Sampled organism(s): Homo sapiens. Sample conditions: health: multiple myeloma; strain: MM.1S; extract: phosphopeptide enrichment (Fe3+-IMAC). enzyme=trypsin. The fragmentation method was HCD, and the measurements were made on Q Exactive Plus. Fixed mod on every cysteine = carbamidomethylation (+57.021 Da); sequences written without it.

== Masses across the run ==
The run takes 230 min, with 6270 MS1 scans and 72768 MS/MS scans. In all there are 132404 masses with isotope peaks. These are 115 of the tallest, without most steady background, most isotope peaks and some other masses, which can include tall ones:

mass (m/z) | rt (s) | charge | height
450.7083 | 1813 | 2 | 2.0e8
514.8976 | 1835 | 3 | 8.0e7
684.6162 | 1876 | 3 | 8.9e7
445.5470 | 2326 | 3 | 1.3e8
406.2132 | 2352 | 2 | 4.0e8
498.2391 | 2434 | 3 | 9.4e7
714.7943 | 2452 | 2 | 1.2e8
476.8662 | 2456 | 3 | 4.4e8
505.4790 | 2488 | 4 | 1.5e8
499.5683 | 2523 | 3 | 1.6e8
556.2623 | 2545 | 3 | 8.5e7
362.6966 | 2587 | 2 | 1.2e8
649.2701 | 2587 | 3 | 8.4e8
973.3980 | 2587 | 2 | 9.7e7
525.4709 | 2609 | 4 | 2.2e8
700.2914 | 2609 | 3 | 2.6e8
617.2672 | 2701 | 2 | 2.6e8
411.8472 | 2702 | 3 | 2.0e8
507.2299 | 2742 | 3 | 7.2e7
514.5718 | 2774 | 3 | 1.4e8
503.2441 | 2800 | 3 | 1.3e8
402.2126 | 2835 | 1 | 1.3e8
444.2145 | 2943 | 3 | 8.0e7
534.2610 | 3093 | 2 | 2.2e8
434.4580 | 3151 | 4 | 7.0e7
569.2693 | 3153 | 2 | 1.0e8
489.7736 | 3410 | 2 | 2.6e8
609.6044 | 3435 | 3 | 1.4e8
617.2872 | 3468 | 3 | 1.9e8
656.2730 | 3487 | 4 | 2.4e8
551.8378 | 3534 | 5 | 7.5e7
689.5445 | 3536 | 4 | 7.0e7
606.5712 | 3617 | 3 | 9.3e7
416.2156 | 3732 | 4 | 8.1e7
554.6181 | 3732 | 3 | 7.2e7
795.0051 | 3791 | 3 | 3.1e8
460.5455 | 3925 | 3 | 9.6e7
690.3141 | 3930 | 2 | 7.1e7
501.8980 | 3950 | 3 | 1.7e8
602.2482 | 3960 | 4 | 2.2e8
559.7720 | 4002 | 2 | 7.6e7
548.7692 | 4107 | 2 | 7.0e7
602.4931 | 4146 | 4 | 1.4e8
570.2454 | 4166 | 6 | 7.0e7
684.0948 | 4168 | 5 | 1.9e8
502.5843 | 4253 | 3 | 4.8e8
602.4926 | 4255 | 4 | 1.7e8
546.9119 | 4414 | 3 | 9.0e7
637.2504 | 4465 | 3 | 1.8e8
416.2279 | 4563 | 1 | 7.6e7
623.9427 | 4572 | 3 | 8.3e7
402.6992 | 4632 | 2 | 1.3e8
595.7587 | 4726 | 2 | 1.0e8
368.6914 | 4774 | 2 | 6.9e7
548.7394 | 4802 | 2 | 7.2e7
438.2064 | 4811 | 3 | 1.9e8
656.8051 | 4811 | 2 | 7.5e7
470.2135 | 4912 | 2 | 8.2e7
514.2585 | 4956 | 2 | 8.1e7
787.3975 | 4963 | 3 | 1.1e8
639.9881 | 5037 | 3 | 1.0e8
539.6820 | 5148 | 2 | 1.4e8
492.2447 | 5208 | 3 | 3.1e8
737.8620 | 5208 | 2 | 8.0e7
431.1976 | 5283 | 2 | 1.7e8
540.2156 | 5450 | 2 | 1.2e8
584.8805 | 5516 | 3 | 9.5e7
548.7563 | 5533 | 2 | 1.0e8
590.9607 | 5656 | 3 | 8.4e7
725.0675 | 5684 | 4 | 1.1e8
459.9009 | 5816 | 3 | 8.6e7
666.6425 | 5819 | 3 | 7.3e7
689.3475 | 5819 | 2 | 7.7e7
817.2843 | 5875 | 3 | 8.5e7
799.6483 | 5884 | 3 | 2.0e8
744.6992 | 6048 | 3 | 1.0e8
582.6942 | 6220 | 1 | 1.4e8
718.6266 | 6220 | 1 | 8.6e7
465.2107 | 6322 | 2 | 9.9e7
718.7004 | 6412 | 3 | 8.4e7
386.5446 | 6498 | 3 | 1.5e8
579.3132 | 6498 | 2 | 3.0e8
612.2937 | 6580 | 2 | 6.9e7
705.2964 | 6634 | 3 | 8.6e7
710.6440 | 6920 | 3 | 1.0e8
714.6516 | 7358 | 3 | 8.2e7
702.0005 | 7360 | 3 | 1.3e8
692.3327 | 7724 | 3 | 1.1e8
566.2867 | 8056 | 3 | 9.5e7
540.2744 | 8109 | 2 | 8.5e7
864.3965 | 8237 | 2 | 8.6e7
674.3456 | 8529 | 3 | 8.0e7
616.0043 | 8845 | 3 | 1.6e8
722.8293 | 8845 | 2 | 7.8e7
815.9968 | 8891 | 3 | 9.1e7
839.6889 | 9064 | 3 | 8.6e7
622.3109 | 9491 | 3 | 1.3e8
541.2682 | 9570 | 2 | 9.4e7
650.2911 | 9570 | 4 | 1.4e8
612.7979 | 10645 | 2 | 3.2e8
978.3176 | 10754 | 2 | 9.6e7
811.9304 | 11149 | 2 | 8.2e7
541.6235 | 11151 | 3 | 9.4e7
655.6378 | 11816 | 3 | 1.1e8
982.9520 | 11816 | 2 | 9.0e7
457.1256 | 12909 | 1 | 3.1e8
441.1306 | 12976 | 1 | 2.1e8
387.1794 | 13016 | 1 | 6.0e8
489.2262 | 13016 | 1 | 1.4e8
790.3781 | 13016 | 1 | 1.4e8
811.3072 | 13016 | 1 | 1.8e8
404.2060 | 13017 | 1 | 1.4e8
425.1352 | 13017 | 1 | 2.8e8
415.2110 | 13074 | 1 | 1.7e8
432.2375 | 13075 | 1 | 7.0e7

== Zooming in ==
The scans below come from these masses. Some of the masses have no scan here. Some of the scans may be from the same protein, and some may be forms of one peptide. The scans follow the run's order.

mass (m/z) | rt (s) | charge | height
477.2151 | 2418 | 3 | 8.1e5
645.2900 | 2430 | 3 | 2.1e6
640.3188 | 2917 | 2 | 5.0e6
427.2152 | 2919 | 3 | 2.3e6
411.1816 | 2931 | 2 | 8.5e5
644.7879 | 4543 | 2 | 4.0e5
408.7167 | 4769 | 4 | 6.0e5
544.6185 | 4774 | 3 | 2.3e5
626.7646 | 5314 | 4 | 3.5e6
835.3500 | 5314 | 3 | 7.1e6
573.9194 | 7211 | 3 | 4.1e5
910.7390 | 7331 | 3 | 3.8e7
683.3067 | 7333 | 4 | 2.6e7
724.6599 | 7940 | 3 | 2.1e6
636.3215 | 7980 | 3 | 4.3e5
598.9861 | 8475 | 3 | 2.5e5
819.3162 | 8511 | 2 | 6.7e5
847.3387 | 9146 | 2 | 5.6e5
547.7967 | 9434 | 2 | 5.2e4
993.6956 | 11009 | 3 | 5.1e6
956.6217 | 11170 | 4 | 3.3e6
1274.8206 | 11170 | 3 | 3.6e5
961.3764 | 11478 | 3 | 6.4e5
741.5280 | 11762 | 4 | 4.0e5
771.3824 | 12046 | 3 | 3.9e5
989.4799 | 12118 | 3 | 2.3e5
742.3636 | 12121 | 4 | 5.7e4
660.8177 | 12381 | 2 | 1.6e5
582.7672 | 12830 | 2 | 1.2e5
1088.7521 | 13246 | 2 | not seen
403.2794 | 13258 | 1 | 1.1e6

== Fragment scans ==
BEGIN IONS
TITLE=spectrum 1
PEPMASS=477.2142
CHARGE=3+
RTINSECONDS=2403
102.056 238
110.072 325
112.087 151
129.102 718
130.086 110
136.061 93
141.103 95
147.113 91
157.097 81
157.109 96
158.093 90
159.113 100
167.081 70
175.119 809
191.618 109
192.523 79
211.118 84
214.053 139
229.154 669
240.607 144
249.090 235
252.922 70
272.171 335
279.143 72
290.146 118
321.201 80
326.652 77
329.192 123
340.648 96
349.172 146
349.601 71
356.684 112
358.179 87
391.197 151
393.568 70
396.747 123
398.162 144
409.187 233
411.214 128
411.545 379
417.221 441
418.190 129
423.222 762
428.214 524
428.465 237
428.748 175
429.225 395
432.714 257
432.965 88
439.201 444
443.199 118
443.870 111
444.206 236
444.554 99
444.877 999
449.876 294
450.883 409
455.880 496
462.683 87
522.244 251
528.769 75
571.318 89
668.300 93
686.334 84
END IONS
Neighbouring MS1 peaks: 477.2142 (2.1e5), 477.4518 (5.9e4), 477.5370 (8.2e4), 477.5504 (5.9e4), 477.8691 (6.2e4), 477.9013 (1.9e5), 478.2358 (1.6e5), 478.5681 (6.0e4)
Candidates, best first:
- RRS(ph)AEDELAM(ox)R: 0.90
Protein: Exosome complex component RRP4 (EXOSC2, Q13868)
Peak annotations: 102.056 Imm-E, 112.087 Imm-R-NH3, 157.109 b2++, 158.093 y1-NH3, 175.119 y1, 191.618 b3-H3PO4++, 240.607 b3++, 329.192 y3-CH4SO, 340.648 b5++, 349.172 b6-H3PO4++, 398.162 b6++, 444.554 parent-H3PO4+++, 455.880 parent-CH4SO+++, 462.683 b7++, 571.318 y5-CH4SO

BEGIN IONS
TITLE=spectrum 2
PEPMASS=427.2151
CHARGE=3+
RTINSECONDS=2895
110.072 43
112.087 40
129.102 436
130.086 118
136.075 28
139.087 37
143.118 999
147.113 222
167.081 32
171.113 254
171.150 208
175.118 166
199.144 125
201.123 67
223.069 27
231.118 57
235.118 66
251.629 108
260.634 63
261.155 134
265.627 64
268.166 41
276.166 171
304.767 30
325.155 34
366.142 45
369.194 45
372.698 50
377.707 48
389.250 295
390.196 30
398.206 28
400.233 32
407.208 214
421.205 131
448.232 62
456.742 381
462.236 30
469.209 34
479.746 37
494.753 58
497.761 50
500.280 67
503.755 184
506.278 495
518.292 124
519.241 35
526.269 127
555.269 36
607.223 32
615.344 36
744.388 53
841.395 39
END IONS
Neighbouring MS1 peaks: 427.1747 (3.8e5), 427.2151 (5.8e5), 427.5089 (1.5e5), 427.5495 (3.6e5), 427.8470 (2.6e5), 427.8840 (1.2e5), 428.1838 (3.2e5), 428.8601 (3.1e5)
Candidates, best first:
- AVVVS(ph)PKEENK: 0.99
Protein: Cyclin-K (CCNK, O75909)
Peak annotations: 129.102 y1-H2O, 130.086 y1-NH3, 143.118 a2, 147.113 y1, 171.113 b2, 171.150 internal-VV-CO, 199.144 internal-VV, 261.155 y2, 366.142 internal-VVS(ph), 372.698 y6++, 390.196 y3, 407.208 y7-H3PO4++, 456.742 y8-H3PO4++, 506.278 y9-H3PO4++, 519.241 y4, 555.269 y9++, 744.388 y6

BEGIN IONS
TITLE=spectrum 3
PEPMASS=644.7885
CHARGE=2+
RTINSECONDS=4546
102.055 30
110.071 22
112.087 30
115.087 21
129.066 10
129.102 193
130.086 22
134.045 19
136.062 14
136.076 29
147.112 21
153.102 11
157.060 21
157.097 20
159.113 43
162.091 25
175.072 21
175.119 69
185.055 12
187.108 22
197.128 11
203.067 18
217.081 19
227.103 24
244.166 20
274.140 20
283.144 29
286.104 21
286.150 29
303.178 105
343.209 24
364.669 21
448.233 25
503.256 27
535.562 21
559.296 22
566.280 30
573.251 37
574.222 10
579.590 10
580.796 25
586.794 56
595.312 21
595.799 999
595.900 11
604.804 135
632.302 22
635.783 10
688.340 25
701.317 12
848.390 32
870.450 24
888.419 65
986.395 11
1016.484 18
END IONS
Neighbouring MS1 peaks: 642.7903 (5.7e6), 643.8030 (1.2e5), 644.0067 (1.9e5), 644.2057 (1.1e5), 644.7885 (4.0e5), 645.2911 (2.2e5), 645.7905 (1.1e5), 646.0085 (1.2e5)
Candidates, best first:
- SVRFS(ph)EAEQR: 0.99
Protein: DNA replication licensing factor MCM7 (MCM7, P33993)
Peak annotations: 102.055 Imm-E, 112.087 Imm-R-NH3, 159.113 a2, 175.119 y1, 187.108 b2, 286.150 y2-NH3, 303.178 y2, 343.209 b3, 503.256 y4, 559.296 b5-H3PO4, 595.799 parent-H3PO4++, 632.302 y5, 635.783 parent-H2O++, 688.340 b6-H3PO4, 701.317 y6-H3PO4, 848.390 y7-H3PO4, 888.419 b8-H3PO4, 986.395 b8, 1016.484 b9-H3PO4

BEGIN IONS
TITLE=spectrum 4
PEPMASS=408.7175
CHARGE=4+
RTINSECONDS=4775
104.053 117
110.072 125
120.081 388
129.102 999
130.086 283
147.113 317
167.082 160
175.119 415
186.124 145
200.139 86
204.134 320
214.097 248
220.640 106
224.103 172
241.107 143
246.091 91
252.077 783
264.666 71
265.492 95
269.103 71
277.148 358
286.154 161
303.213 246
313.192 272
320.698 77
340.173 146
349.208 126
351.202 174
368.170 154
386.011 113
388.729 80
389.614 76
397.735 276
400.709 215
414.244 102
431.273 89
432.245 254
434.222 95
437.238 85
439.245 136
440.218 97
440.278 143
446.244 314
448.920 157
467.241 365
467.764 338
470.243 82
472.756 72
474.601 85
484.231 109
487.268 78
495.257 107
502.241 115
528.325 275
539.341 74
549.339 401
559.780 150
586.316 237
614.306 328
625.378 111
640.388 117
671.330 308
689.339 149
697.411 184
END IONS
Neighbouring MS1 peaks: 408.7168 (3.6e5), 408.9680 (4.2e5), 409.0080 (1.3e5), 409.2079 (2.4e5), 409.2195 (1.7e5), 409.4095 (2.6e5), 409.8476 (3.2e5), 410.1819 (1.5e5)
Candidates, best first:
- LKMNIAS(ph)PGTVHKR: 0.99
Protein: SNF-related serine/threonine-protein kinase (SNRK, Q9NRH2)
Peak annotations: 104.053 Imm-M, 110.072 Imm-H, 175.119 y1, 220.640 y3++, 265.492 y7+++, 303.213 y2, 320.698 y5++, 349.208 y6++, 388.729 y7-H2O++, 397.735 y7++, 432.245 y8-H3PO4++, 467.764 y9-H3PO4++, 470.243 b4-NH3, 487.268 b4, 539.341 y4, 640.388 y5, 697.411 y6

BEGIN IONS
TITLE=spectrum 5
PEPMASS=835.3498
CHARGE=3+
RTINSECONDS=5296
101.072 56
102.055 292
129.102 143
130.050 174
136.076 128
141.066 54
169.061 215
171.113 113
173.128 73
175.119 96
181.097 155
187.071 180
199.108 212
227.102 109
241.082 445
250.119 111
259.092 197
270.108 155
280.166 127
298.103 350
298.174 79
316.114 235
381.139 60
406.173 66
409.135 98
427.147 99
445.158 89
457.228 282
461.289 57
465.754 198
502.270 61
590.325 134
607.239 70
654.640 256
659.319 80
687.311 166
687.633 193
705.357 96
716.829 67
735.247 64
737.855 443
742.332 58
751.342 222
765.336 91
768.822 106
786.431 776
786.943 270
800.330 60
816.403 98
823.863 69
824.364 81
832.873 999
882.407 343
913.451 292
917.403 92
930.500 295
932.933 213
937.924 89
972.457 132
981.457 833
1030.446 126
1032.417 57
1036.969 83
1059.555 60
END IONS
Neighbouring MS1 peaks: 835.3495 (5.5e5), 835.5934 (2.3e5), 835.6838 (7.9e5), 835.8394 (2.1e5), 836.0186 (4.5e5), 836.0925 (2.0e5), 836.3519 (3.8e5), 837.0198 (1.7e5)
Candidates, best first:
- EGEEPTVYS(ph)DEEEPKDESARK: 0.99
Protein: Membrane-associated progesterone receptor component 1 (PGRMC1, O00264)
Peak annotations: 102.055 a1, 129.102 y1-H2O, 136.076 Imm-Y, 169.061 b2-H2O, 171.113 internal-PT-CO, 181.097 internal-PT-H2O, 187.071 b2, 199.108 internal-PT, 227.102 internal-EP, 241.082 internal-EE-H2O, 259.092 internal-EE, 280.166 internal-PTV-H2O, 298.103 b3-H2O, 298.174 internal-PTV, 316.114 b3, 427.147 b4-H2O, 445.158 b4, 465.754 y8++, 590.325 y5, 659.319 y11++, 705.357 y6, 716.829 y12++, 742.332 b7, 751.342 y13-H3PO4++, 800.330 y13++, 832.873 y14-H3PO4++, 882.407 y15-H3PO4++, 930.500 y8, 932.933 y16-H3PO4++, 981.457 y17-H3PO4++, 1030.446 y17++

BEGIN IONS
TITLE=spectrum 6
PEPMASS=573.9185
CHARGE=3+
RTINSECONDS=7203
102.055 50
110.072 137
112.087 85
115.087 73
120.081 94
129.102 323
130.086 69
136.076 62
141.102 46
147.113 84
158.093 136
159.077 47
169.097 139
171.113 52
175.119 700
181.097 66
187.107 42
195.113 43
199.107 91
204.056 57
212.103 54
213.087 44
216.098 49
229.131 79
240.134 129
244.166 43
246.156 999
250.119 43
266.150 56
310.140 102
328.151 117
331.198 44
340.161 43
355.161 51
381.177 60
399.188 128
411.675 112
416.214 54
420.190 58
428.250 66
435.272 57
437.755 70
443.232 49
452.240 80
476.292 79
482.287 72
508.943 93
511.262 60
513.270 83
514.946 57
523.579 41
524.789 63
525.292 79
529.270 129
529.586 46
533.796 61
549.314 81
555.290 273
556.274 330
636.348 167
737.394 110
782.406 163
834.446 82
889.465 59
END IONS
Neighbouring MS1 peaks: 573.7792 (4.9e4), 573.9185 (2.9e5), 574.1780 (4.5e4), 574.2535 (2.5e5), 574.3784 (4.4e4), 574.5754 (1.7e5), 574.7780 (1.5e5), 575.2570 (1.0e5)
Candidates, best first:
- EKDMSQS(ph)PTSNFIR: 0.95
Protein: Dedicator of cytokinesis protein 10 (DOCK10, Q96BY6)
Peak annotations: 102.055 a1, 112.087 Imm-R-NH3, 120.081 Imm-F, 158.093 y1-NH3, 175.119 y1, 240.134 b2-H2O, 355.161 b3-H2O, 435.272 y3, 452.240 y8-H3PO4++, 549.314 y4, 636.348 y5, 737.394 y6, 834.446 y7

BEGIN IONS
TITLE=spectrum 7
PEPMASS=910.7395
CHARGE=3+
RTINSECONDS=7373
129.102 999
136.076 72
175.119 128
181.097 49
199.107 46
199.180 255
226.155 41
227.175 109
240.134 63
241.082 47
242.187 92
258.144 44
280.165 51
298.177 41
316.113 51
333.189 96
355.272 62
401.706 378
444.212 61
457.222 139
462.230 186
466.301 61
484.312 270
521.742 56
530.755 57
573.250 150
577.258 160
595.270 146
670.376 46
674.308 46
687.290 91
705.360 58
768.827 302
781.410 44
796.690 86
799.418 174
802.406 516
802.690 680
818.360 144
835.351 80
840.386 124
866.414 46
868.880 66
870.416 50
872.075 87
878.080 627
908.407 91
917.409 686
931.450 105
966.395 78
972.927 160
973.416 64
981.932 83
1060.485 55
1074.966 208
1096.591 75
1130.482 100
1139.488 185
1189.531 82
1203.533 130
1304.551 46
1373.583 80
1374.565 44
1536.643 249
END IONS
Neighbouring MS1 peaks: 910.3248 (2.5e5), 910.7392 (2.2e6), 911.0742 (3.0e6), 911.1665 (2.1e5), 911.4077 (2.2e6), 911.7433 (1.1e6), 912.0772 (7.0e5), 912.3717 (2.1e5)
Candidates, best first:
- LLKEGEEPTVYS(ph)DEEEPKDESAR: 0.99
Protein: Membrane-associated progesterone receptor component 1 (PGRMC1, O00264)
Peak annotations: 136.076 Imm-Y, 175.119 y1, 181.097 internal-PT-H2O, 199.107 internal-PT, 199.180 a2, 226.155 internal-PK, 227.175 b2, 240.134 internal-KE-H2O, 242.187 internal-LK, 258.144 internal-KE, 280.165 internal-PTV-H2O, 298.177 internal-PTV, 316.113 internal-EGE, 333.189 y3, 355.272 b3, 401.706 y7++, 457.222 y8-H2O++, 462.230 y4, 466.301 b4-H2O, 484.312 b4, 521.742 y9-H2O++, 530.755 y9++, 577.258 y5, 595.270 y10++, 670.376 b6, 687.290 y12-H3PO4++, 705.360 y6, 768.827 y13-H3PO4++, 781.410 b7-H2O, 799.418 b7, 802.406 y7, 818.360 y14-H3PO4++, 835.351 y21+++, 868.880 y15-H3PO4++, 878.080 parent-H3PO4+++, 917.409 y16-H3PO4++, 931.450 y8, 966.395 y16++, 981.932 y17-H3PO4++, 1060.485 y9, 1074.966 y19-H3PO4++, 1096.591 b10, 1139.488 y20-H3PO4++, 1189.531 y10, 1203.533 y21-H3PO4++, 1304.551 y11, 1373.583 y12-H3PO4, 1536.643 y13-H3PO4

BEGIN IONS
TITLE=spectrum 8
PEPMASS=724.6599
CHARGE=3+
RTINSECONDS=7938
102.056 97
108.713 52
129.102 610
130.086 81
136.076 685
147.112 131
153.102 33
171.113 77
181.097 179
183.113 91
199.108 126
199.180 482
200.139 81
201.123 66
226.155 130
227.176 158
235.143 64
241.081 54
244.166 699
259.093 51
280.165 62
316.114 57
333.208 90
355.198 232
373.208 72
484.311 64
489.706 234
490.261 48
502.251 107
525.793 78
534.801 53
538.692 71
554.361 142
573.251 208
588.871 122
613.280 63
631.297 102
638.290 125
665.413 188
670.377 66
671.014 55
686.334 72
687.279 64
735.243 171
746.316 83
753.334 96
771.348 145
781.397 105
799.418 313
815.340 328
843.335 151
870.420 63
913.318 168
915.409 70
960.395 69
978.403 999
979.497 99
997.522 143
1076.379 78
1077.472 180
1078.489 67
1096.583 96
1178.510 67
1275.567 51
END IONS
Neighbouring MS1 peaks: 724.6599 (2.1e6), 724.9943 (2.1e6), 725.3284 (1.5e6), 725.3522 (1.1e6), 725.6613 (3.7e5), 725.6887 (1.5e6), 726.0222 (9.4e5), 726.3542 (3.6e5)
Compared with scan 7, this peptide measures about 558.24 Da lighter. Recurring here: scan 7's b2, b4, b6, b7 and b10. Moved by the same mass: scan 7's y7 to 244.166 (y2 here), y8 to 373.208 (y3 here), y9 to 502.251 (y4 here), y10 to 631.297 (y5 here), y11 to 746.316 (y6 here).
Candidates, best first:
- LLKEGEEPTVYS(ph)DEEEPK: 0.99
Protein: Membrane-associated progesterone receptor component 1 (PGRMC1, O00264)
Peak annotations: 102.056 Imm-E, 129.102 y1-H2O, 130.086 y1-NH3, 136.076 Imm-Y, 147.112 y1, 171.113 internal-PT-CO, 181.097 internal-PT-H2O, 183.113 internal-TV-H2O, 199.108 internal-PT, 199.180 a2, 201.123 internal-TV, 226.155 y2-H2O, 227.176 b2, 241.081 internal-EE-H2O, 244.166 y2, 259.093 internal-EE, 316.114 internal-EGE, 355.198 y3-H2O, 373.208 y3, 484.311 b4, 489.706 y8-H3PO4++, 490.261 b9-H2O++, 502.251 y4, 538.692 y8++, 613.280 y5-H2O, 631.297 y5, 638.290 y11-H3PO4++, 670.377 b6, 687.279 y11++, 746.316 y6, 771.348 b13++, 781.397 b7-H2O, 799.418 b7, 815.340 y7-H3PO4, 913.318 y7, 978.403 y8-H3PO4, 979.497 b9-H2O, 997.522 b9, 1076.379 y8, 1077.472 y9-H3PO4, 1096.583 b10, 1178.510 y10-H3PO4, 1275.567 y11-H3PO4

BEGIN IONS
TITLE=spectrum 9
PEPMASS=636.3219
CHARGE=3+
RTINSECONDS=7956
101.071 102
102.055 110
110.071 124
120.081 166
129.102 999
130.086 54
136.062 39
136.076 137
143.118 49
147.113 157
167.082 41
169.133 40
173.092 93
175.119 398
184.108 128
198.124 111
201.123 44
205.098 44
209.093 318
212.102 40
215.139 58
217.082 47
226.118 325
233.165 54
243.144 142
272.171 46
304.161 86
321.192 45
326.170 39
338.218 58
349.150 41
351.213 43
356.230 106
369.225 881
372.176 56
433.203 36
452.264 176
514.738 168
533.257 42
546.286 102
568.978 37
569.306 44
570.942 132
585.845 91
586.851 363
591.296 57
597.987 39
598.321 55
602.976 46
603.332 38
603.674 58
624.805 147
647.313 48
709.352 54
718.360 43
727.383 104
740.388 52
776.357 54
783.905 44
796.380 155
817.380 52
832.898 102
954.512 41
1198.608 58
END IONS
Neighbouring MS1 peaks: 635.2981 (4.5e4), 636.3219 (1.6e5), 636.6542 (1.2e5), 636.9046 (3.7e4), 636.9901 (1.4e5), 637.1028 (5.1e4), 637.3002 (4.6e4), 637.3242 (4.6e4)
Candidates, best first:
- NKLEELQTLCKT(ph)PPR: 0.99
Protein: Centrosomal protein of 152 kDa (CEP152, O94986)
Peak annotations: 101.071 Imm-Q, 102.055 Imm-E, 175.119 y1, 226.118 b2-NH3, 243.144 b2, 272.171 y2, 338.218 b3-H2O, 351.213 y3-H2O, 356.230 b3, 369.225 y3, 372.176 internal-LEE, 452.264 y4-H3PO4, 647.313 y10++, 727.383 y12-H3PO4++, 740.388 y6-H3PO4, 776.357 y12++, 783.905 y13-H3PO4++, 832.898 y13++, 954.512 y8-H3PO4

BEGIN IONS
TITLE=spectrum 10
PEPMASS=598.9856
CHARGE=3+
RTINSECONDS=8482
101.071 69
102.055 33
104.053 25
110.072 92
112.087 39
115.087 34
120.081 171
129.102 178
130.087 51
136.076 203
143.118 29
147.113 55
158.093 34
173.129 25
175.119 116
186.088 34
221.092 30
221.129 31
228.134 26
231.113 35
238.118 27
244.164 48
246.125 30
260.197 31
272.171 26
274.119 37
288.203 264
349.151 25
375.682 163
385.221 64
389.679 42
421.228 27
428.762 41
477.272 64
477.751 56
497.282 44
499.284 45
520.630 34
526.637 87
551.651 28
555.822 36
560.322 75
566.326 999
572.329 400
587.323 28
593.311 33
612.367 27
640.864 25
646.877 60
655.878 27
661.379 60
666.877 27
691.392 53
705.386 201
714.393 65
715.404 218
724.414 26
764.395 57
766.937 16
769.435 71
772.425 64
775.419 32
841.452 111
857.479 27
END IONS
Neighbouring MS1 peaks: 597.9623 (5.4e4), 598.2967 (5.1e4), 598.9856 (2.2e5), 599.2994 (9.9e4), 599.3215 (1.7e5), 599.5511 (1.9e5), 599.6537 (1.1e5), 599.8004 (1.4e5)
Candidates, best first:
- FTRS(ph)LLRPGQAAELR: 0.55
- FT(ph)RSLLRPGQAAELR: 0.40
Protein: Dedicator of cytokinesis protein 10 (DOCK10, Q96BY6)
Peak annotations, assuming the first: 101.071 Imm-Q, 102.055 Imm-E, 112.087 Imm-R-NH3, 120.081 Imm-F, 158.093 y1-NH3, 175.119 y1, 186.088 internal-GQ, 221.129 a2, 231.113 b2-H2O, 288.203 y2, 421.228 y8++, 428.762 b7-H3PO4++, 477.751 b7++, 499.284 y9++, 555.822 y10++, 566.326 parent-H3PO4+++, 587.323 b5-H3PO4, 593.311 parent-NH3+++, 612.367 y11++, 640.864 b12-H3PO4++, 646.877 y12-H3PO4++, 705.386 b13-H3PO4++, 841.452 y8

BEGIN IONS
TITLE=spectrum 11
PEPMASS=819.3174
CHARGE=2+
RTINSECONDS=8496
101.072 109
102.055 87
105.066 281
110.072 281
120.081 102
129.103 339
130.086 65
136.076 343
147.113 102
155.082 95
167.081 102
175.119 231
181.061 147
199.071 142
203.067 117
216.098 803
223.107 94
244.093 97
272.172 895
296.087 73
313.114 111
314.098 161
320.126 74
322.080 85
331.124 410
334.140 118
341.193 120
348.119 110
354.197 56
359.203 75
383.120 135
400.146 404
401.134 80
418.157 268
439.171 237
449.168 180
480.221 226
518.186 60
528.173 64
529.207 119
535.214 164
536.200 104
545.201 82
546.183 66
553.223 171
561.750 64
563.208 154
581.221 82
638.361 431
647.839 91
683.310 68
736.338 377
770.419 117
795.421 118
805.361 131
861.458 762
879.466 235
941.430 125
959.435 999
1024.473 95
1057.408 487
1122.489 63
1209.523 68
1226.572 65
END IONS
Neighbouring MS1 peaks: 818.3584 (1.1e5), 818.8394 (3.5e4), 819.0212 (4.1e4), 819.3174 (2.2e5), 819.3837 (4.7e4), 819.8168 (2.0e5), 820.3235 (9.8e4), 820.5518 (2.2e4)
Candidates, best first:
- SQDSYPGS(ph)PSLS(ph)PR: 0.98
Protein: Ran-binding protein 10 (RANBP10, Q6VN20)
Peak annotations: 101.072 Imm-Q, 136.076 Imm-Y, 155.082 internal-PG, 175.119 y1, 199.071 b2-NH3, 203.067 internal-DS, 216.098 b2, 244.093 internal-QD, 272.172 y2, 313.114 b3-H2O, 314.098 b3-NH3, 322.080 internal-PGS(ph), 331.124 b3, 341.193 y3-H3PO4, 400.146 b4-H2O, 401.134 b4-NH3, 418.157 b4, 439.171 y3, 480.221 y9-H3PO4++, 529.207 y9++, 553.223 a5, 561.750 y10-H3PO4++, 563.208 b5-H2O, 581.221 b5, 638.361 y6-H3PO4, 736.338 y6, 805.361 y7-H3PO4, 959.435 y9-H3PO4, 1057.408 y9, 1122.489 y10-H3PO4, 1209.523 y11-H3PO4

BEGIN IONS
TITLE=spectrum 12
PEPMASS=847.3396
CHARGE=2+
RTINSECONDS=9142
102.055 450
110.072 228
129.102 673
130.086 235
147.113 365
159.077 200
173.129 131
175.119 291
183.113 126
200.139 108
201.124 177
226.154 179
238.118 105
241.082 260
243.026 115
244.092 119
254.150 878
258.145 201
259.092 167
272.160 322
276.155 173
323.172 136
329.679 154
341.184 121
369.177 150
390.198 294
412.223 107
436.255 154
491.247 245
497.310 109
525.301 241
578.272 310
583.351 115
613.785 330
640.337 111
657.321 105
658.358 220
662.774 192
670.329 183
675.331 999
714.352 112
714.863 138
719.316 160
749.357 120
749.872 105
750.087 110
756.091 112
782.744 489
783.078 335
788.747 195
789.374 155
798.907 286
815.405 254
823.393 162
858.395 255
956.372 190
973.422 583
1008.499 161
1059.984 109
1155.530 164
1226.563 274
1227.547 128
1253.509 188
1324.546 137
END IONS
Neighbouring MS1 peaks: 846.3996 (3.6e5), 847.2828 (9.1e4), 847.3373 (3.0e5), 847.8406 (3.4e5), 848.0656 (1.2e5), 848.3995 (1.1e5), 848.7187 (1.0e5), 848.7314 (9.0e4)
Candidates, best first:
- ASLAS(ph)LDS(ph)NPSTNEK: 0.99
Protein: Dedicator of cytokinesis protein 10 (DOCK10, Q96BY6)
Peak annotations: 102.055 Imm-E, 129.102 y1-H2O, 130.086 y1-NH3, 147.113 y1, 159.077 b2, 173.129 internal-SL-CO, 183.113 internal-SL-H2O, 201.124 internal-SL, 244.092 internal-NE, 254.150 b3-H2O, 258.145 y2-H2O, 272.160 b3, 276.155 y2, 390.198 y3, 412.223 b5-H3PO4, 491.247 y4, 525.301 b6-H3PO4, 578.272 y5, 640.337 b7-H3PO4, 657.321 y6-H2O, 662.774 y12-H3PO4++, 675.331 y6, 719.316 y13-H3PO4++, 789.374 y7, 858.395 y8-H3PO4, 956.372 y8, 973.422 y9-H3PO4, 1253.509 y11-H3PO4, 1324.546 y12-H3PO4

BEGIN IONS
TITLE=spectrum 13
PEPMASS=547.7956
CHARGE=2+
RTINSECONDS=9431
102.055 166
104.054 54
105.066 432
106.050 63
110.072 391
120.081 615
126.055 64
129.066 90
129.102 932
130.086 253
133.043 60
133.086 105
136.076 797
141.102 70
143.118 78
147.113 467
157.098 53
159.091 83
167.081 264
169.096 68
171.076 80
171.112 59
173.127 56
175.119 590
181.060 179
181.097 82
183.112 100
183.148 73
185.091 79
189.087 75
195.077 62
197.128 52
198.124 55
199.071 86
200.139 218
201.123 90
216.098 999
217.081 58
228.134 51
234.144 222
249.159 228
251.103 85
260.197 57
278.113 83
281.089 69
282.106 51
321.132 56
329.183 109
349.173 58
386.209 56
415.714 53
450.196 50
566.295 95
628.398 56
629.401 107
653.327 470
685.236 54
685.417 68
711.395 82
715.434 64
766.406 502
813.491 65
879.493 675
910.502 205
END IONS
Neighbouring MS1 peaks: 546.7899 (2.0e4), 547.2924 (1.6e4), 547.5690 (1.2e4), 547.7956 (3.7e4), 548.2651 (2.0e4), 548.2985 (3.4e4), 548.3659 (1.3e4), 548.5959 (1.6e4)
Candidates, best first:
- SQLLSYIDR: 0.85
Protein: DNA replication licensing factor MCM7 (MCM7, P33993)
Peak annotations: 136.076 Imm-Y, 175.119 y1, 199.071 b2-NH3, 216.098 b2, 329.183 b3, 386.209 y3-NH3, 566.295 y4, 653.327 y5, 766.406 y6, 879.493 y7

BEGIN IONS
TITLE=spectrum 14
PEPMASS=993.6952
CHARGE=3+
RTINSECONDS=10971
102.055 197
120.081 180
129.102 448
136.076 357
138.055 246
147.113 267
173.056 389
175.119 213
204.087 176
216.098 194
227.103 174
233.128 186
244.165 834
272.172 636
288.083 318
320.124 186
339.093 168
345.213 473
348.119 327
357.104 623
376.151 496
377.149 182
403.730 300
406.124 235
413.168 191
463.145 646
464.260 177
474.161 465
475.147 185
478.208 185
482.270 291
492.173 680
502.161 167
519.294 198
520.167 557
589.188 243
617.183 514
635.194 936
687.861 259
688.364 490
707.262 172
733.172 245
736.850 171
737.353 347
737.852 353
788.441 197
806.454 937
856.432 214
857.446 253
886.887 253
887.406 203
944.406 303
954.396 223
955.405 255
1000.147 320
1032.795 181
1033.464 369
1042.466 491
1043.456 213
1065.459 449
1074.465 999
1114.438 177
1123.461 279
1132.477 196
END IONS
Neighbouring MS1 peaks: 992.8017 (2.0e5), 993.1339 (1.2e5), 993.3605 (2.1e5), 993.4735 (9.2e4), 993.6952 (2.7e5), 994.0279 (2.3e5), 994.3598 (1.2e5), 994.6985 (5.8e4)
Candidates, best first:
- DGDS(ph)YDPYDFS(ph)DTEEEM(ox)PQVHTPK picked at isotope +1: 0.70
- DGDS(ph)YDPYDFSDT(ph)EEEM(ox)PQVHTPK picked at isotope +1: 0.30
Protein: DNA replication licensing factor MCM3 (MCM3, P25205)
Peak annotations, assuming the first: 102.055 Imm-E, 120.081 Imm-F, 129.102 y1-H2O, 136.076 Imm-Y, 147.113 y1, 173.056 b2, 233.128 y4-NH3++, 244.165 y2, 288.083 b3, 345.213 y3, 357.104 b4-H3PO4, 376.151 internal-YDP, 403.730 y7++, 464.260 y4-H2O, 482.270 y4, 520.167 b5-H3PO4, 635.194 b6-H3PO4, 733.172 b6, 788.441 y7-H2O, 806.454 y7, 886.887 y15-H3PO4++, 944.406 y16-H3PO4++, 1074.465 y18-H3PO4++, 1123.461 y18++

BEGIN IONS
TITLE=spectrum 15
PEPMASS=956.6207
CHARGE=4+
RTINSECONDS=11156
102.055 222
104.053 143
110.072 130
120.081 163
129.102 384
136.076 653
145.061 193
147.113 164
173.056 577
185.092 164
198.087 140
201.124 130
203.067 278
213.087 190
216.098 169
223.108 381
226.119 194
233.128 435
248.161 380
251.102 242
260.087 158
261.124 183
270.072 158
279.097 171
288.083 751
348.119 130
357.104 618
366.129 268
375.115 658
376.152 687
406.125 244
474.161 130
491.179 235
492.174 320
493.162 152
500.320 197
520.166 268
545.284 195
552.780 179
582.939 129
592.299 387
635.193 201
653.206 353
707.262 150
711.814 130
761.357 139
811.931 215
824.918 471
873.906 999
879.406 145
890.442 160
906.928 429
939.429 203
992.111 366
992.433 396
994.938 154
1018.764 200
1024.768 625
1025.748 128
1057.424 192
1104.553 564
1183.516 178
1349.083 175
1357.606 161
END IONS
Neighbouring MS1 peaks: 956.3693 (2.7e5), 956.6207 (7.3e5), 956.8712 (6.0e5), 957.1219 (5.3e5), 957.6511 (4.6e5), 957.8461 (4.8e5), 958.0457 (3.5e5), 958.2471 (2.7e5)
Candidates, best first:
- DGDSYDPYDFS(ph)DTEEEMPQVHT(ph)PKTADSQETK picked at isotope +1: 0.45
- DGDSYDPY(ph)DFSDTEEEMPQVHT(ph)PKTADSQETK picked at isotope +1: 0.35
- DGDSYDPYDFSDT(ph)EEEMPQVHT(ph)PKTADSQETK picked at isotope +1: 0.10
Protein: DNA replication licensing factor MCM3 (MCM3, P25205)
Peak annotations, assuming the first: 102.055 Imm-E, 104.053 Imm-M, 110.072 Imm-H, 120.081 Imm-F, 129.102 y1-H2O, 136.076 Imm-Y, 145.061 a2, 147.113 y1, 173.056 b2, 185.092 internal-DP-CO, 198.087 internal-SQ-H2O, 203.067 internal-DS, 213.087 internal-DP, 216.098 internal-SQ, 223.108 internal-SY-CO, 226.119 internal-PQ, 233.128 internal-PY-CO, 248.161 y2, 251.102 internal-SY, 260.087 a3, 261.124 internal-PY, 270.072 b3-H2O, 279.097 internal-YD, 288.083 b3, 348.119 internal-DSY-H2O, 357.104 b4-H2O, 366.129 internal-DSY, 375.115 b4, 376.152 internal-YDP, 491.179 internal-DPYD, 520.166 b5-H2O, 552.780 y10++, 582.939 y15+++, 592.299 y5, 635.193 b6-H2O, 653.206 b6, 711.814 y12++, 761.357 y13++, 824.918 y15-H3PO4++, 873.906 y15++, 879.406 y8, 890.442 y16-H3PO4++, 939.429 y16++, 994.938 y17-H2O++, 1057.424 y26+++, 1104.553 y10, 1183.516 y20++, 1349.083 y23-H3PO4++

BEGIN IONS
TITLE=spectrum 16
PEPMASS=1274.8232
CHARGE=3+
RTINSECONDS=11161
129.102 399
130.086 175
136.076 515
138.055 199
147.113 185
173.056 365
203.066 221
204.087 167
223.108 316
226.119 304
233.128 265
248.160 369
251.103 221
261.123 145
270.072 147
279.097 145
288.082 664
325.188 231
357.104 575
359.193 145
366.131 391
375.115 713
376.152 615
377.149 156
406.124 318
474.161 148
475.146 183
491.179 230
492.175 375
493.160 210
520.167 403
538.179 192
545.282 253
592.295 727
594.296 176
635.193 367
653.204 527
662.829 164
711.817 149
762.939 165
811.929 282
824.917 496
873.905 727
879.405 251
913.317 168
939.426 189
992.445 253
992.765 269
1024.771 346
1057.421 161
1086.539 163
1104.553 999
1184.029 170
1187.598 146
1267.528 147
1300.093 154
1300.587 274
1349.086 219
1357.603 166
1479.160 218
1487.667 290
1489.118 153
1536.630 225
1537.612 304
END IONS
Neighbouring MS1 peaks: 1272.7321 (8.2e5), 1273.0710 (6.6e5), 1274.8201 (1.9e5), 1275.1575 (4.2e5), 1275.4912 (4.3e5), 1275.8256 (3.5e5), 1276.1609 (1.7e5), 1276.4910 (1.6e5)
Candidates, best first:
- DGDSYDPYDFS(ph)DTEEEMPQVHT(ph)PKTADSQETK: 0.65
- DGDSYDPYDFSDT(ph)EEEMPQVHT(ph)PKTADSQETK: 0.30
Protein: DNA replication licensing factor MCM3 (MCM3, P25205)
Peak annotations, assuming the first: 129.102 y1-H2O, 130.086 y1-NH3, 136.076 Imm-Y, 147.113 y1, 173.056 b2, 203.066 internal-DS, 223.108 internal-SY-CO, 226.119 internal-PQ, 233.128 internal-PY-CO, 248.160 y2, 251.103 internal-SY, 261.123 internal-PY, 270.072 b3-H2O, 279.097 internal-YD, 288.082 b3, 325.188 internal-PQV, 357.104 b4-H2O, 359.193 y3-H2O, 366.131 internal-DSY, 375.115 b4, 376.152 internal-YDP, 491.179 internal-DPYD, 520.167 b5-H2O, 538.179 b5, 592.295 y5, 594.296 y11-H3PO4++, 635.193 b6-H2O, 653.204 b6, 662.829 y12-H3PO4++, 711.817 y12++, 824.917 y15-H3PO4++, 873.905 y15++, 879.405 y8, 913.317 b8, 939.426 y16++, 1086.539 y10-H2O, 1104.553 y10, 1187.598 y11-H3PO4

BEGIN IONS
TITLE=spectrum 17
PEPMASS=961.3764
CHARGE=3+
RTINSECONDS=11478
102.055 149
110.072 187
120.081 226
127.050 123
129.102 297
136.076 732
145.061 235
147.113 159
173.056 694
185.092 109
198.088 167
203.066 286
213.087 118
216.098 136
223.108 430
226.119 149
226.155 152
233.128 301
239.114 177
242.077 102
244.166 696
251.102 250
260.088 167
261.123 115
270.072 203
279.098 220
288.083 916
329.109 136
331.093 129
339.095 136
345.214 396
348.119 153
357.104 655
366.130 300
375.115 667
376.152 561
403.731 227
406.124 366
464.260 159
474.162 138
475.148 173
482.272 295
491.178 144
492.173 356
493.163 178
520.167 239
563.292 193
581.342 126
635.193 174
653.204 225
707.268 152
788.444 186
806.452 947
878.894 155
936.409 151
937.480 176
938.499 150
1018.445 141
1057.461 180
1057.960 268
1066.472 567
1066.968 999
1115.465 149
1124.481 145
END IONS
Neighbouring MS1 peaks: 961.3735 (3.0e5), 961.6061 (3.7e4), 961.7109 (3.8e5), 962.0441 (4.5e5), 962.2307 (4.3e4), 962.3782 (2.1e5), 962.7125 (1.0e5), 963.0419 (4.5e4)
Candidates, best first:
- DGDSYDPYDFS(ph)DTEEEMPQVHTPK: 0.65
- DGDSYDPYDFSDT(ph)EEEMPQVHTPK: 0.35
Protein: DNA replication licensing factor MCM3 (MCM3, P25205)
Peak annotations, assuming the first: 102.055 Imm-E, 110.072 Imm-H, 120.081 Imm-F, 129.102 y1-H2O, 136.076 Imm-Y, 145.061 a2, 147.113 y1, 173.056 b2, 185.092 internal-DP-CO, 203.066 internal-DS, 213.087 internal-DP, 223.108 internal-SY-CO, 226.119 internal-PQ, 226.155 y2-H2O, 233.128 y4-NH3++, 239.114 internal-HT, 244.166 y2, 251.102 internal-SY, 260.088 a3, 261.123 internal-PY, 270.072 b3-H2O, 279.098 internal-YD, 288.083 b3, 345.214 y3, 348.119 internal-DSY-H2O, 357.104 b4-H2O, 366.130 internal-DSY, 375.115 b4, 376.152 internal-YDP, 403.731 y7++, 464.260 y4-H2O, 482.272 y4, 491.178 internal-DPYD, 520.167 b5-H2O, 563.292 internal-PQVHT, 581.342 y5, 635.193 b6-H2O, 653.204 b6, 788.444 y7-H2O, 806.452 y7, 878.894 y15-H3PO4++, 936.409 y16-H3PO4++, 1066.472 y18-H3PO4++, 1066.968 y18-H3PO4++ M+1, 1115.465 y18++

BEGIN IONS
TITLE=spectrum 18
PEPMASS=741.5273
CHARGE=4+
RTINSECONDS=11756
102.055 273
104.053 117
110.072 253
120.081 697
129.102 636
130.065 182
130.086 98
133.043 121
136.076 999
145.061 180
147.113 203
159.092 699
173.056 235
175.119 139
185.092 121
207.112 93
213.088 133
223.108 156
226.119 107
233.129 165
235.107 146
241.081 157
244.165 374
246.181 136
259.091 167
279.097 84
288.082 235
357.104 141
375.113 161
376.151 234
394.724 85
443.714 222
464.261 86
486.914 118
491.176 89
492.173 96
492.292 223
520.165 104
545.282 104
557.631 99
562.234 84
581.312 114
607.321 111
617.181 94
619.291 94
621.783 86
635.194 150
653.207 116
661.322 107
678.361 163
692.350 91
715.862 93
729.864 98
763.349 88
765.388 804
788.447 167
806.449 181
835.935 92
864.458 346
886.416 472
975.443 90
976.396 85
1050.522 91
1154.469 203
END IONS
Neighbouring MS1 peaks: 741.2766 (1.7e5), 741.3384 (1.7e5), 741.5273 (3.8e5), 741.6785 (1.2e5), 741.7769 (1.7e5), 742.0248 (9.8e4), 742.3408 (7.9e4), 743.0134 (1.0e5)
Candidates, best first:
- DGDSYDPYDFS(ph)DTEEEMPQVHT(ph)PK picked at isotope +1: 0.55
- DGDSYDPYDFSDT(ph)EEEMPQVHT(ph)PK picked at isotope +1: 0.25
- DGDSYDPY(ph)DFSDTEEEMPQVHT(ph)PK picked at isotope +1: 0.05
Protein: DNA replication licensing factor MCM3 (MCM3, P25205)
Peak annotations, assuming the first: 102.055 Imm-E, 104.053 Imm-M, 110.072 Imm-H, 120.081 Imm-F, 129.102 y1-H2O, 130.086 y1-NH3, 136.076 Imm-Y, 145.061 a2, 147.113 y1, 173.056 b2, 185.092 internal-DP-CO, 213.088 internal-DP, 226.119 internal-PQ, 241.081 internal-EE-H2O, 244.165 y2, 259.091 internal-EE, 279.097 internal-YD, 288.082 b3, 357.104 b4-H2O, 375.113 b4, 376.151 internal-YDP, 394.724 y7-H3PO4++, 443.714 y7++, 464.261 y4-H3PO4, 491.176 internal-DPYD, 520.165 b5-H2O, 562.234 y4, 635.194 b6-H2O, 653.207 b6, 788.447 y7-H3PO4, 886.416 y7, 976.396 y16-H3PO4++

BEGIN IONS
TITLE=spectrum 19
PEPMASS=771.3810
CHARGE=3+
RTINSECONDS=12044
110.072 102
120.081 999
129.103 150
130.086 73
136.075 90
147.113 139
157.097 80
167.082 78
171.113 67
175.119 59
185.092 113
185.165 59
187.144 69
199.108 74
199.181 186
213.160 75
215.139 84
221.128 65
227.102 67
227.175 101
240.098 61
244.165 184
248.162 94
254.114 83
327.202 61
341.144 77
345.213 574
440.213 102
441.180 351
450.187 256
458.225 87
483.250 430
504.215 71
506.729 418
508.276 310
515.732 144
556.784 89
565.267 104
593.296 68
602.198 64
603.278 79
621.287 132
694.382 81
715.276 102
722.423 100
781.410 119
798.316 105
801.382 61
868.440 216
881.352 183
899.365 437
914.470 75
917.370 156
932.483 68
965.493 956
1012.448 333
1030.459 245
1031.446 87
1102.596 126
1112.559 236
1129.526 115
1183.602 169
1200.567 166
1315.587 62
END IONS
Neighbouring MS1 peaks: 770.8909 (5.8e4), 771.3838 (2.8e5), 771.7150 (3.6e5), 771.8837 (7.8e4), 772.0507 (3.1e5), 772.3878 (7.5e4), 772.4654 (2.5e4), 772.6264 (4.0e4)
Candidates, best first:
- RYS(ph)DLTTLVAFPSSSVYPTK: 0.90
- RY(ph)SDLTTLVAFPSSSVYPTK: 0.10
Protein: DNA replication licensing factor MCM3 (MCM3, P25205)
Peak annotations, assuming the first: 120.081 Imm-F, 129.103 y1-H2O, 130.086 y1-NH3, 136.075 Imm-Y, 147.113 y1, 157.097 internal-PS-CO, 167.082 internal-PS-H2O, 171.113 internal-VA, 185.092 internal-PS, 185.165 internal-LV-CO, 187.144 internal-LT-CO, 199.108 internal-PT, 213.160 internal-LV, 215.139 internal-LT, 248.162 y2, 327.202 y3-H2O, 345.213 y3, 450.187 b7-H2O++, 458.225 internal-PSSSV, 483.250 y9++, 504.215 b4-H3PO4, 506.729 b8-H2O++, 508.276 y4, 515.732 b8++, 556.784 y10++, 565.267 b9++, 602.198 b4, 621.287 internal-PSSSVY, 694.382 y6, 715.276 b5, 781.410 y7, 798.316 b6-H2O, 868.440 y8, 899.365 b7-H2O, 917.370 b7, 932.483 b8-H3PO4, 965.493 y9, 1012.448 b8-H2O, 1030.459 b8, 1102.596 b10-H3PO4, 1112.559 y10, 1129.526 b9, 1183.602 y11, 1200.567 b10

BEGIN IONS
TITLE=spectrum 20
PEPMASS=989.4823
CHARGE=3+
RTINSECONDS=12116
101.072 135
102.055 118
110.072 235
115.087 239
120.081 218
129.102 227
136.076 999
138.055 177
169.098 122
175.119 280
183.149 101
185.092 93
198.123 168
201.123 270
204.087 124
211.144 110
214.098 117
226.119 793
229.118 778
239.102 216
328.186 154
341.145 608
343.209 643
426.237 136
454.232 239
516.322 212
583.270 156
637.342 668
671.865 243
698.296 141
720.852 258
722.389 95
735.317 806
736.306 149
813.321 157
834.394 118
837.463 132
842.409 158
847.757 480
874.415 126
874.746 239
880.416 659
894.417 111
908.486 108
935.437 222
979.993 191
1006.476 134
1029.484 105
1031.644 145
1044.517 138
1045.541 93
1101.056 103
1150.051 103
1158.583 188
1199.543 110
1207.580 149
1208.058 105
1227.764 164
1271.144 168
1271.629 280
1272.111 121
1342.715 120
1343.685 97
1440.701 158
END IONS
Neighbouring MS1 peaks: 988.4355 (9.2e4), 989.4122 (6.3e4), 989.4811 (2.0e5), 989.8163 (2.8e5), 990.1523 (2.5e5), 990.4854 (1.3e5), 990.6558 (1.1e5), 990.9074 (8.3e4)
Candidates, best first:
- IDVPQDLEDDLTATPLSHATVPQS(ph)PAR: 0.99
Protein: SNF-related serine/threonine-protein kinase (SNRK, Q9NRH2)
Peak annotations: 101.072 Imm-Q, 102.055 Imm-E, 110.072 Imm-H, 169.098 internal-PA, 175.119 y1, 183.149 internal-PL-CO, 198.123 internal-PQ-CO, 201.123 a2, 211.144 internal-PL, 226.119 internal-PQ, 229.118 b2, 328.186 b3, 341.145 internal-PQD, 343.209 y3, 426.237 internal-TVPQ, 454.232 internal-PQDL, 583.270 internal-PQDLE, 637.342 y6-H3PO4, 671.865 y13-H3PO4++, 698.296 internal-PQDLED, 720.852 y13++, 722.389 y14-H3PO4++, 735.317 y6, 834.394 y7, 837.463 y8-H3PO4, 880.416 y24+++, 908.486 y9-H3PO4, 935.437 y8, 979.993 y19-H3PO4++, 1006.476 y9, 1044.517 y20-H3PO4++, 1045.541 y10-H3PO4, 1101.056 y21-H3PO4++, 1150.051 y21++, 1158.583 y22-H3PO4++, 1207.580 y22++, 1271.144 y24-H3PO4++, 1342.715 y13-H3PO4, 1440.701 y13

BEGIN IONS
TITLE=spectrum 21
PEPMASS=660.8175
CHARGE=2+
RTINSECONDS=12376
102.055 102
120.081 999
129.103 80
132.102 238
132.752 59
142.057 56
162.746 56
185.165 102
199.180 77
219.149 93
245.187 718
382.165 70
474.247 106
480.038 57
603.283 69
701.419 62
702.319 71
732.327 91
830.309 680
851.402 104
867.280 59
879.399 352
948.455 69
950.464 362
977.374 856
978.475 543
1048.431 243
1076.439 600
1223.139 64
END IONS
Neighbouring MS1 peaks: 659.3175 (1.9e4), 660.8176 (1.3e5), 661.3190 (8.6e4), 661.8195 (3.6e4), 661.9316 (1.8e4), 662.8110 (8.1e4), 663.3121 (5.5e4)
Candidates, best first:
- RFS(ph)TEEFVLL: 0.60
- RFST(ph)EEFVLL: 0.40
Protein: Cysteine protease ATG4C (ATG4C, Q96DT6)
Peak annotations, assuming the first: 102.055 Imm-E, 120.081 Imm-F, 132.102 y1, 245.187 y2, 474.247 b4-H3PO4, 603.283 b5-H3PO4, 732.327 b6-H3PO4, 830.309 b6, 879.399 b7-H3PO4, 977.374 b7, 978.475 b8-H3PO4, 1076.439 b8

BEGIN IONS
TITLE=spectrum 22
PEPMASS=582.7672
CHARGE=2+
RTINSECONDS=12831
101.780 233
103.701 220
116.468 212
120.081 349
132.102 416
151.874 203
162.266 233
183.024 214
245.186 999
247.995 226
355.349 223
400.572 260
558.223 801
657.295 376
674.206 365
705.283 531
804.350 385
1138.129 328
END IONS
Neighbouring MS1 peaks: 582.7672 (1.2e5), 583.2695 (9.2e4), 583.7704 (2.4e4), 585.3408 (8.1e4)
Candidates, best first:
- FST(ph)EEFVLL: 0.45
- FS(ph)TEEFVLL: 0.40
Protein: Cysteine protease ATG4C (ATG4C, Q96DT6)
Peak annotations, assuming the first: 120.081 Imm-F, 132.102 y1, 245.186 y2, 674.206 b5

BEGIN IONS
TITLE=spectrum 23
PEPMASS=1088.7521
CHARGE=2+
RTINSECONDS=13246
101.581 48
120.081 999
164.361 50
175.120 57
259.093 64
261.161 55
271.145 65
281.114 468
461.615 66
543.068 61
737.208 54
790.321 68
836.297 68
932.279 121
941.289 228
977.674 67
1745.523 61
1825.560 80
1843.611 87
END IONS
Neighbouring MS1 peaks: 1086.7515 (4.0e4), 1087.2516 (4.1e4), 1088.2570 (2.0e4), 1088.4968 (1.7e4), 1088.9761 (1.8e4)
Candidates, best first: no peptide assigned

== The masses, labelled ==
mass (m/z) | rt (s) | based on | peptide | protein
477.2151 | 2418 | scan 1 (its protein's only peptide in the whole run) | RRS(ph)AEDELAM(ox)R | EXOSC2 (rests on one peptide)
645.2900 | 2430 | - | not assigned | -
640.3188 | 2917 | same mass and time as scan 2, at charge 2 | AVVVS(ph)PKEENK | CCNK
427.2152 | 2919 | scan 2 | AVVVS(ph)PKEENK | CCNK
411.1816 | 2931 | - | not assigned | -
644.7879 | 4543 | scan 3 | SVRFS(ph)EAEQR | MCM7
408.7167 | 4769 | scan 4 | LKMNIAS(ph)PGTVHKR | SNRK
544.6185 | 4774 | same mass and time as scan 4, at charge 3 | LKMNIAS(ph)PGTVHKR | SNRK
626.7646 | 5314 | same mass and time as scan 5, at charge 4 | EGEEPTVYS(ph)DEEEPKDESARK | PGRMC1
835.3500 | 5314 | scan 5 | EGEEPTVYS(ph)DEEEPKDESARK | PGRMC1
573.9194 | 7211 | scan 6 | EKDMSQS(ph)PTSNFIR | DOCK10
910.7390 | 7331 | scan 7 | LLKEGEEPTVYS(ph)DEEEPKDESAR | PGRMC1
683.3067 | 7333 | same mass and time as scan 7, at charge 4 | LLKEGEEPTVYS(ph)DEEEPKDESAR | PGRMC1
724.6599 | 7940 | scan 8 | LLKEGEEPTVYS(ph)DEEEPK | PGRMC1
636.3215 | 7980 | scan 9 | NKLEELQTLCKT(ph)PPR | CEP152
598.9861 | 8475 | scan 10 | FTRS(ph)LLRPGQAAELR (site uncertain) | DOCK10
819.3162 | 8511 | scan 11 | SQDSYPGS(ph)PSLS(ph)PR | RANBP10
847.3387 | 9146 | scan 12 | ASLAS(ph)LDS(ph)NPSTNEK | DOCK10
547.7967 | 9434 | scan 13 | SQLLSYIDR | MCM7
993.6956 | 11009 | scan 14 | DGDS(ph)YDPYDFS(ph)DTEEEM(ox)PQVHTPK picked at isotope +1 (site uncertain) | MCM3
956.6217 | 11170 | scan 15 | DGDSYDPYDFS(ph)DTEEEMPQVHT(ph)PKTADSQETK picked at isotope +1 (site uncertain) | MCM3
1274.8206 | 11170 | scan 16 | DGDSYDPYDFS(ph)DTEEEMPQVHT(ph)PKTADSQETK (site uncertain) | MCM3
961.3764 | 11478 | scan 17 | DGDSYDPYDFS(ph)DTEEEMPQVHTPK (site uncertain) | MCM3
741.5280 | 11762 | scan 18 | DGDSYDPYDFS(ph)DTEEEMPQVHT(ph)PK picked at isotope +1 (site uncertain) | MCM3
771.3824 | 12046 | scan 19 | RYS(ph)DLTTLVAFPSSSVYPTK (site uncertain) | MCM3
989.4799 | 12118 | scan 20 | IDVPQDLEDDLTATPLSHATVPQS(ph)PAR | SNRK
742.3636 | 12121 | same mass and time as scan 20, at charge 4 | IDVPQDLEDDLTATPLSHATVPQS(ph)PAR | SNRK
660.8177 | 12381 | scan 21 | RFS(ph)TEEFVLL (site uncertain) | ATG4C
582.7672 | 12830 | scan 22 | FST(ph)EEFVLL (site uncertain) | ATG4C
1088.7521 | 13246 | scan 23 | not assigned | -
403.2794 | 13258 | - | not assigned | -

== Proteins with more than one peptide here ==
- Scans 3 and 13: 2 peptides of DNA replication licensing factor MCM7 (MCM7, P33993). These scans cover residues 388-396 and 674-683 of its 719 residues.
- Scans 4 and 20: 2 peptides of SNF-related serine/threonine-protein kinase (SNRK, Q9NRH2). These scans cover residues 367-393 and 512-525 of its 765 residues.
- Scans 5, 7 and 8: 3 peptides of Membrane-associated progesterone receptor component 1 (PGRMC1, O00264). These scans cover residues 170-193 of its 195 residues.
- Scans 6, 10 and 12: 3 peptides of Dedicator of cytokinesis protein 10 (DOCK10, Q96BY6). These scans cover residues 9-23, 871-884 and 1288-1302 of its 2186 residues.
- Scans 14, 15, 16, 17, 18 and 19: 3 peptides of DNA replication licensing factor MCM3 (MCM3, P25205). These scans cover residues 158-177 and 701-732 of its 808 residues.
- Scans 21 and 22: 2 peptides of Cysteine protease ATG4C (ATG4C, Q96DT6). These scans cover residues 449-458 of its 458 residues.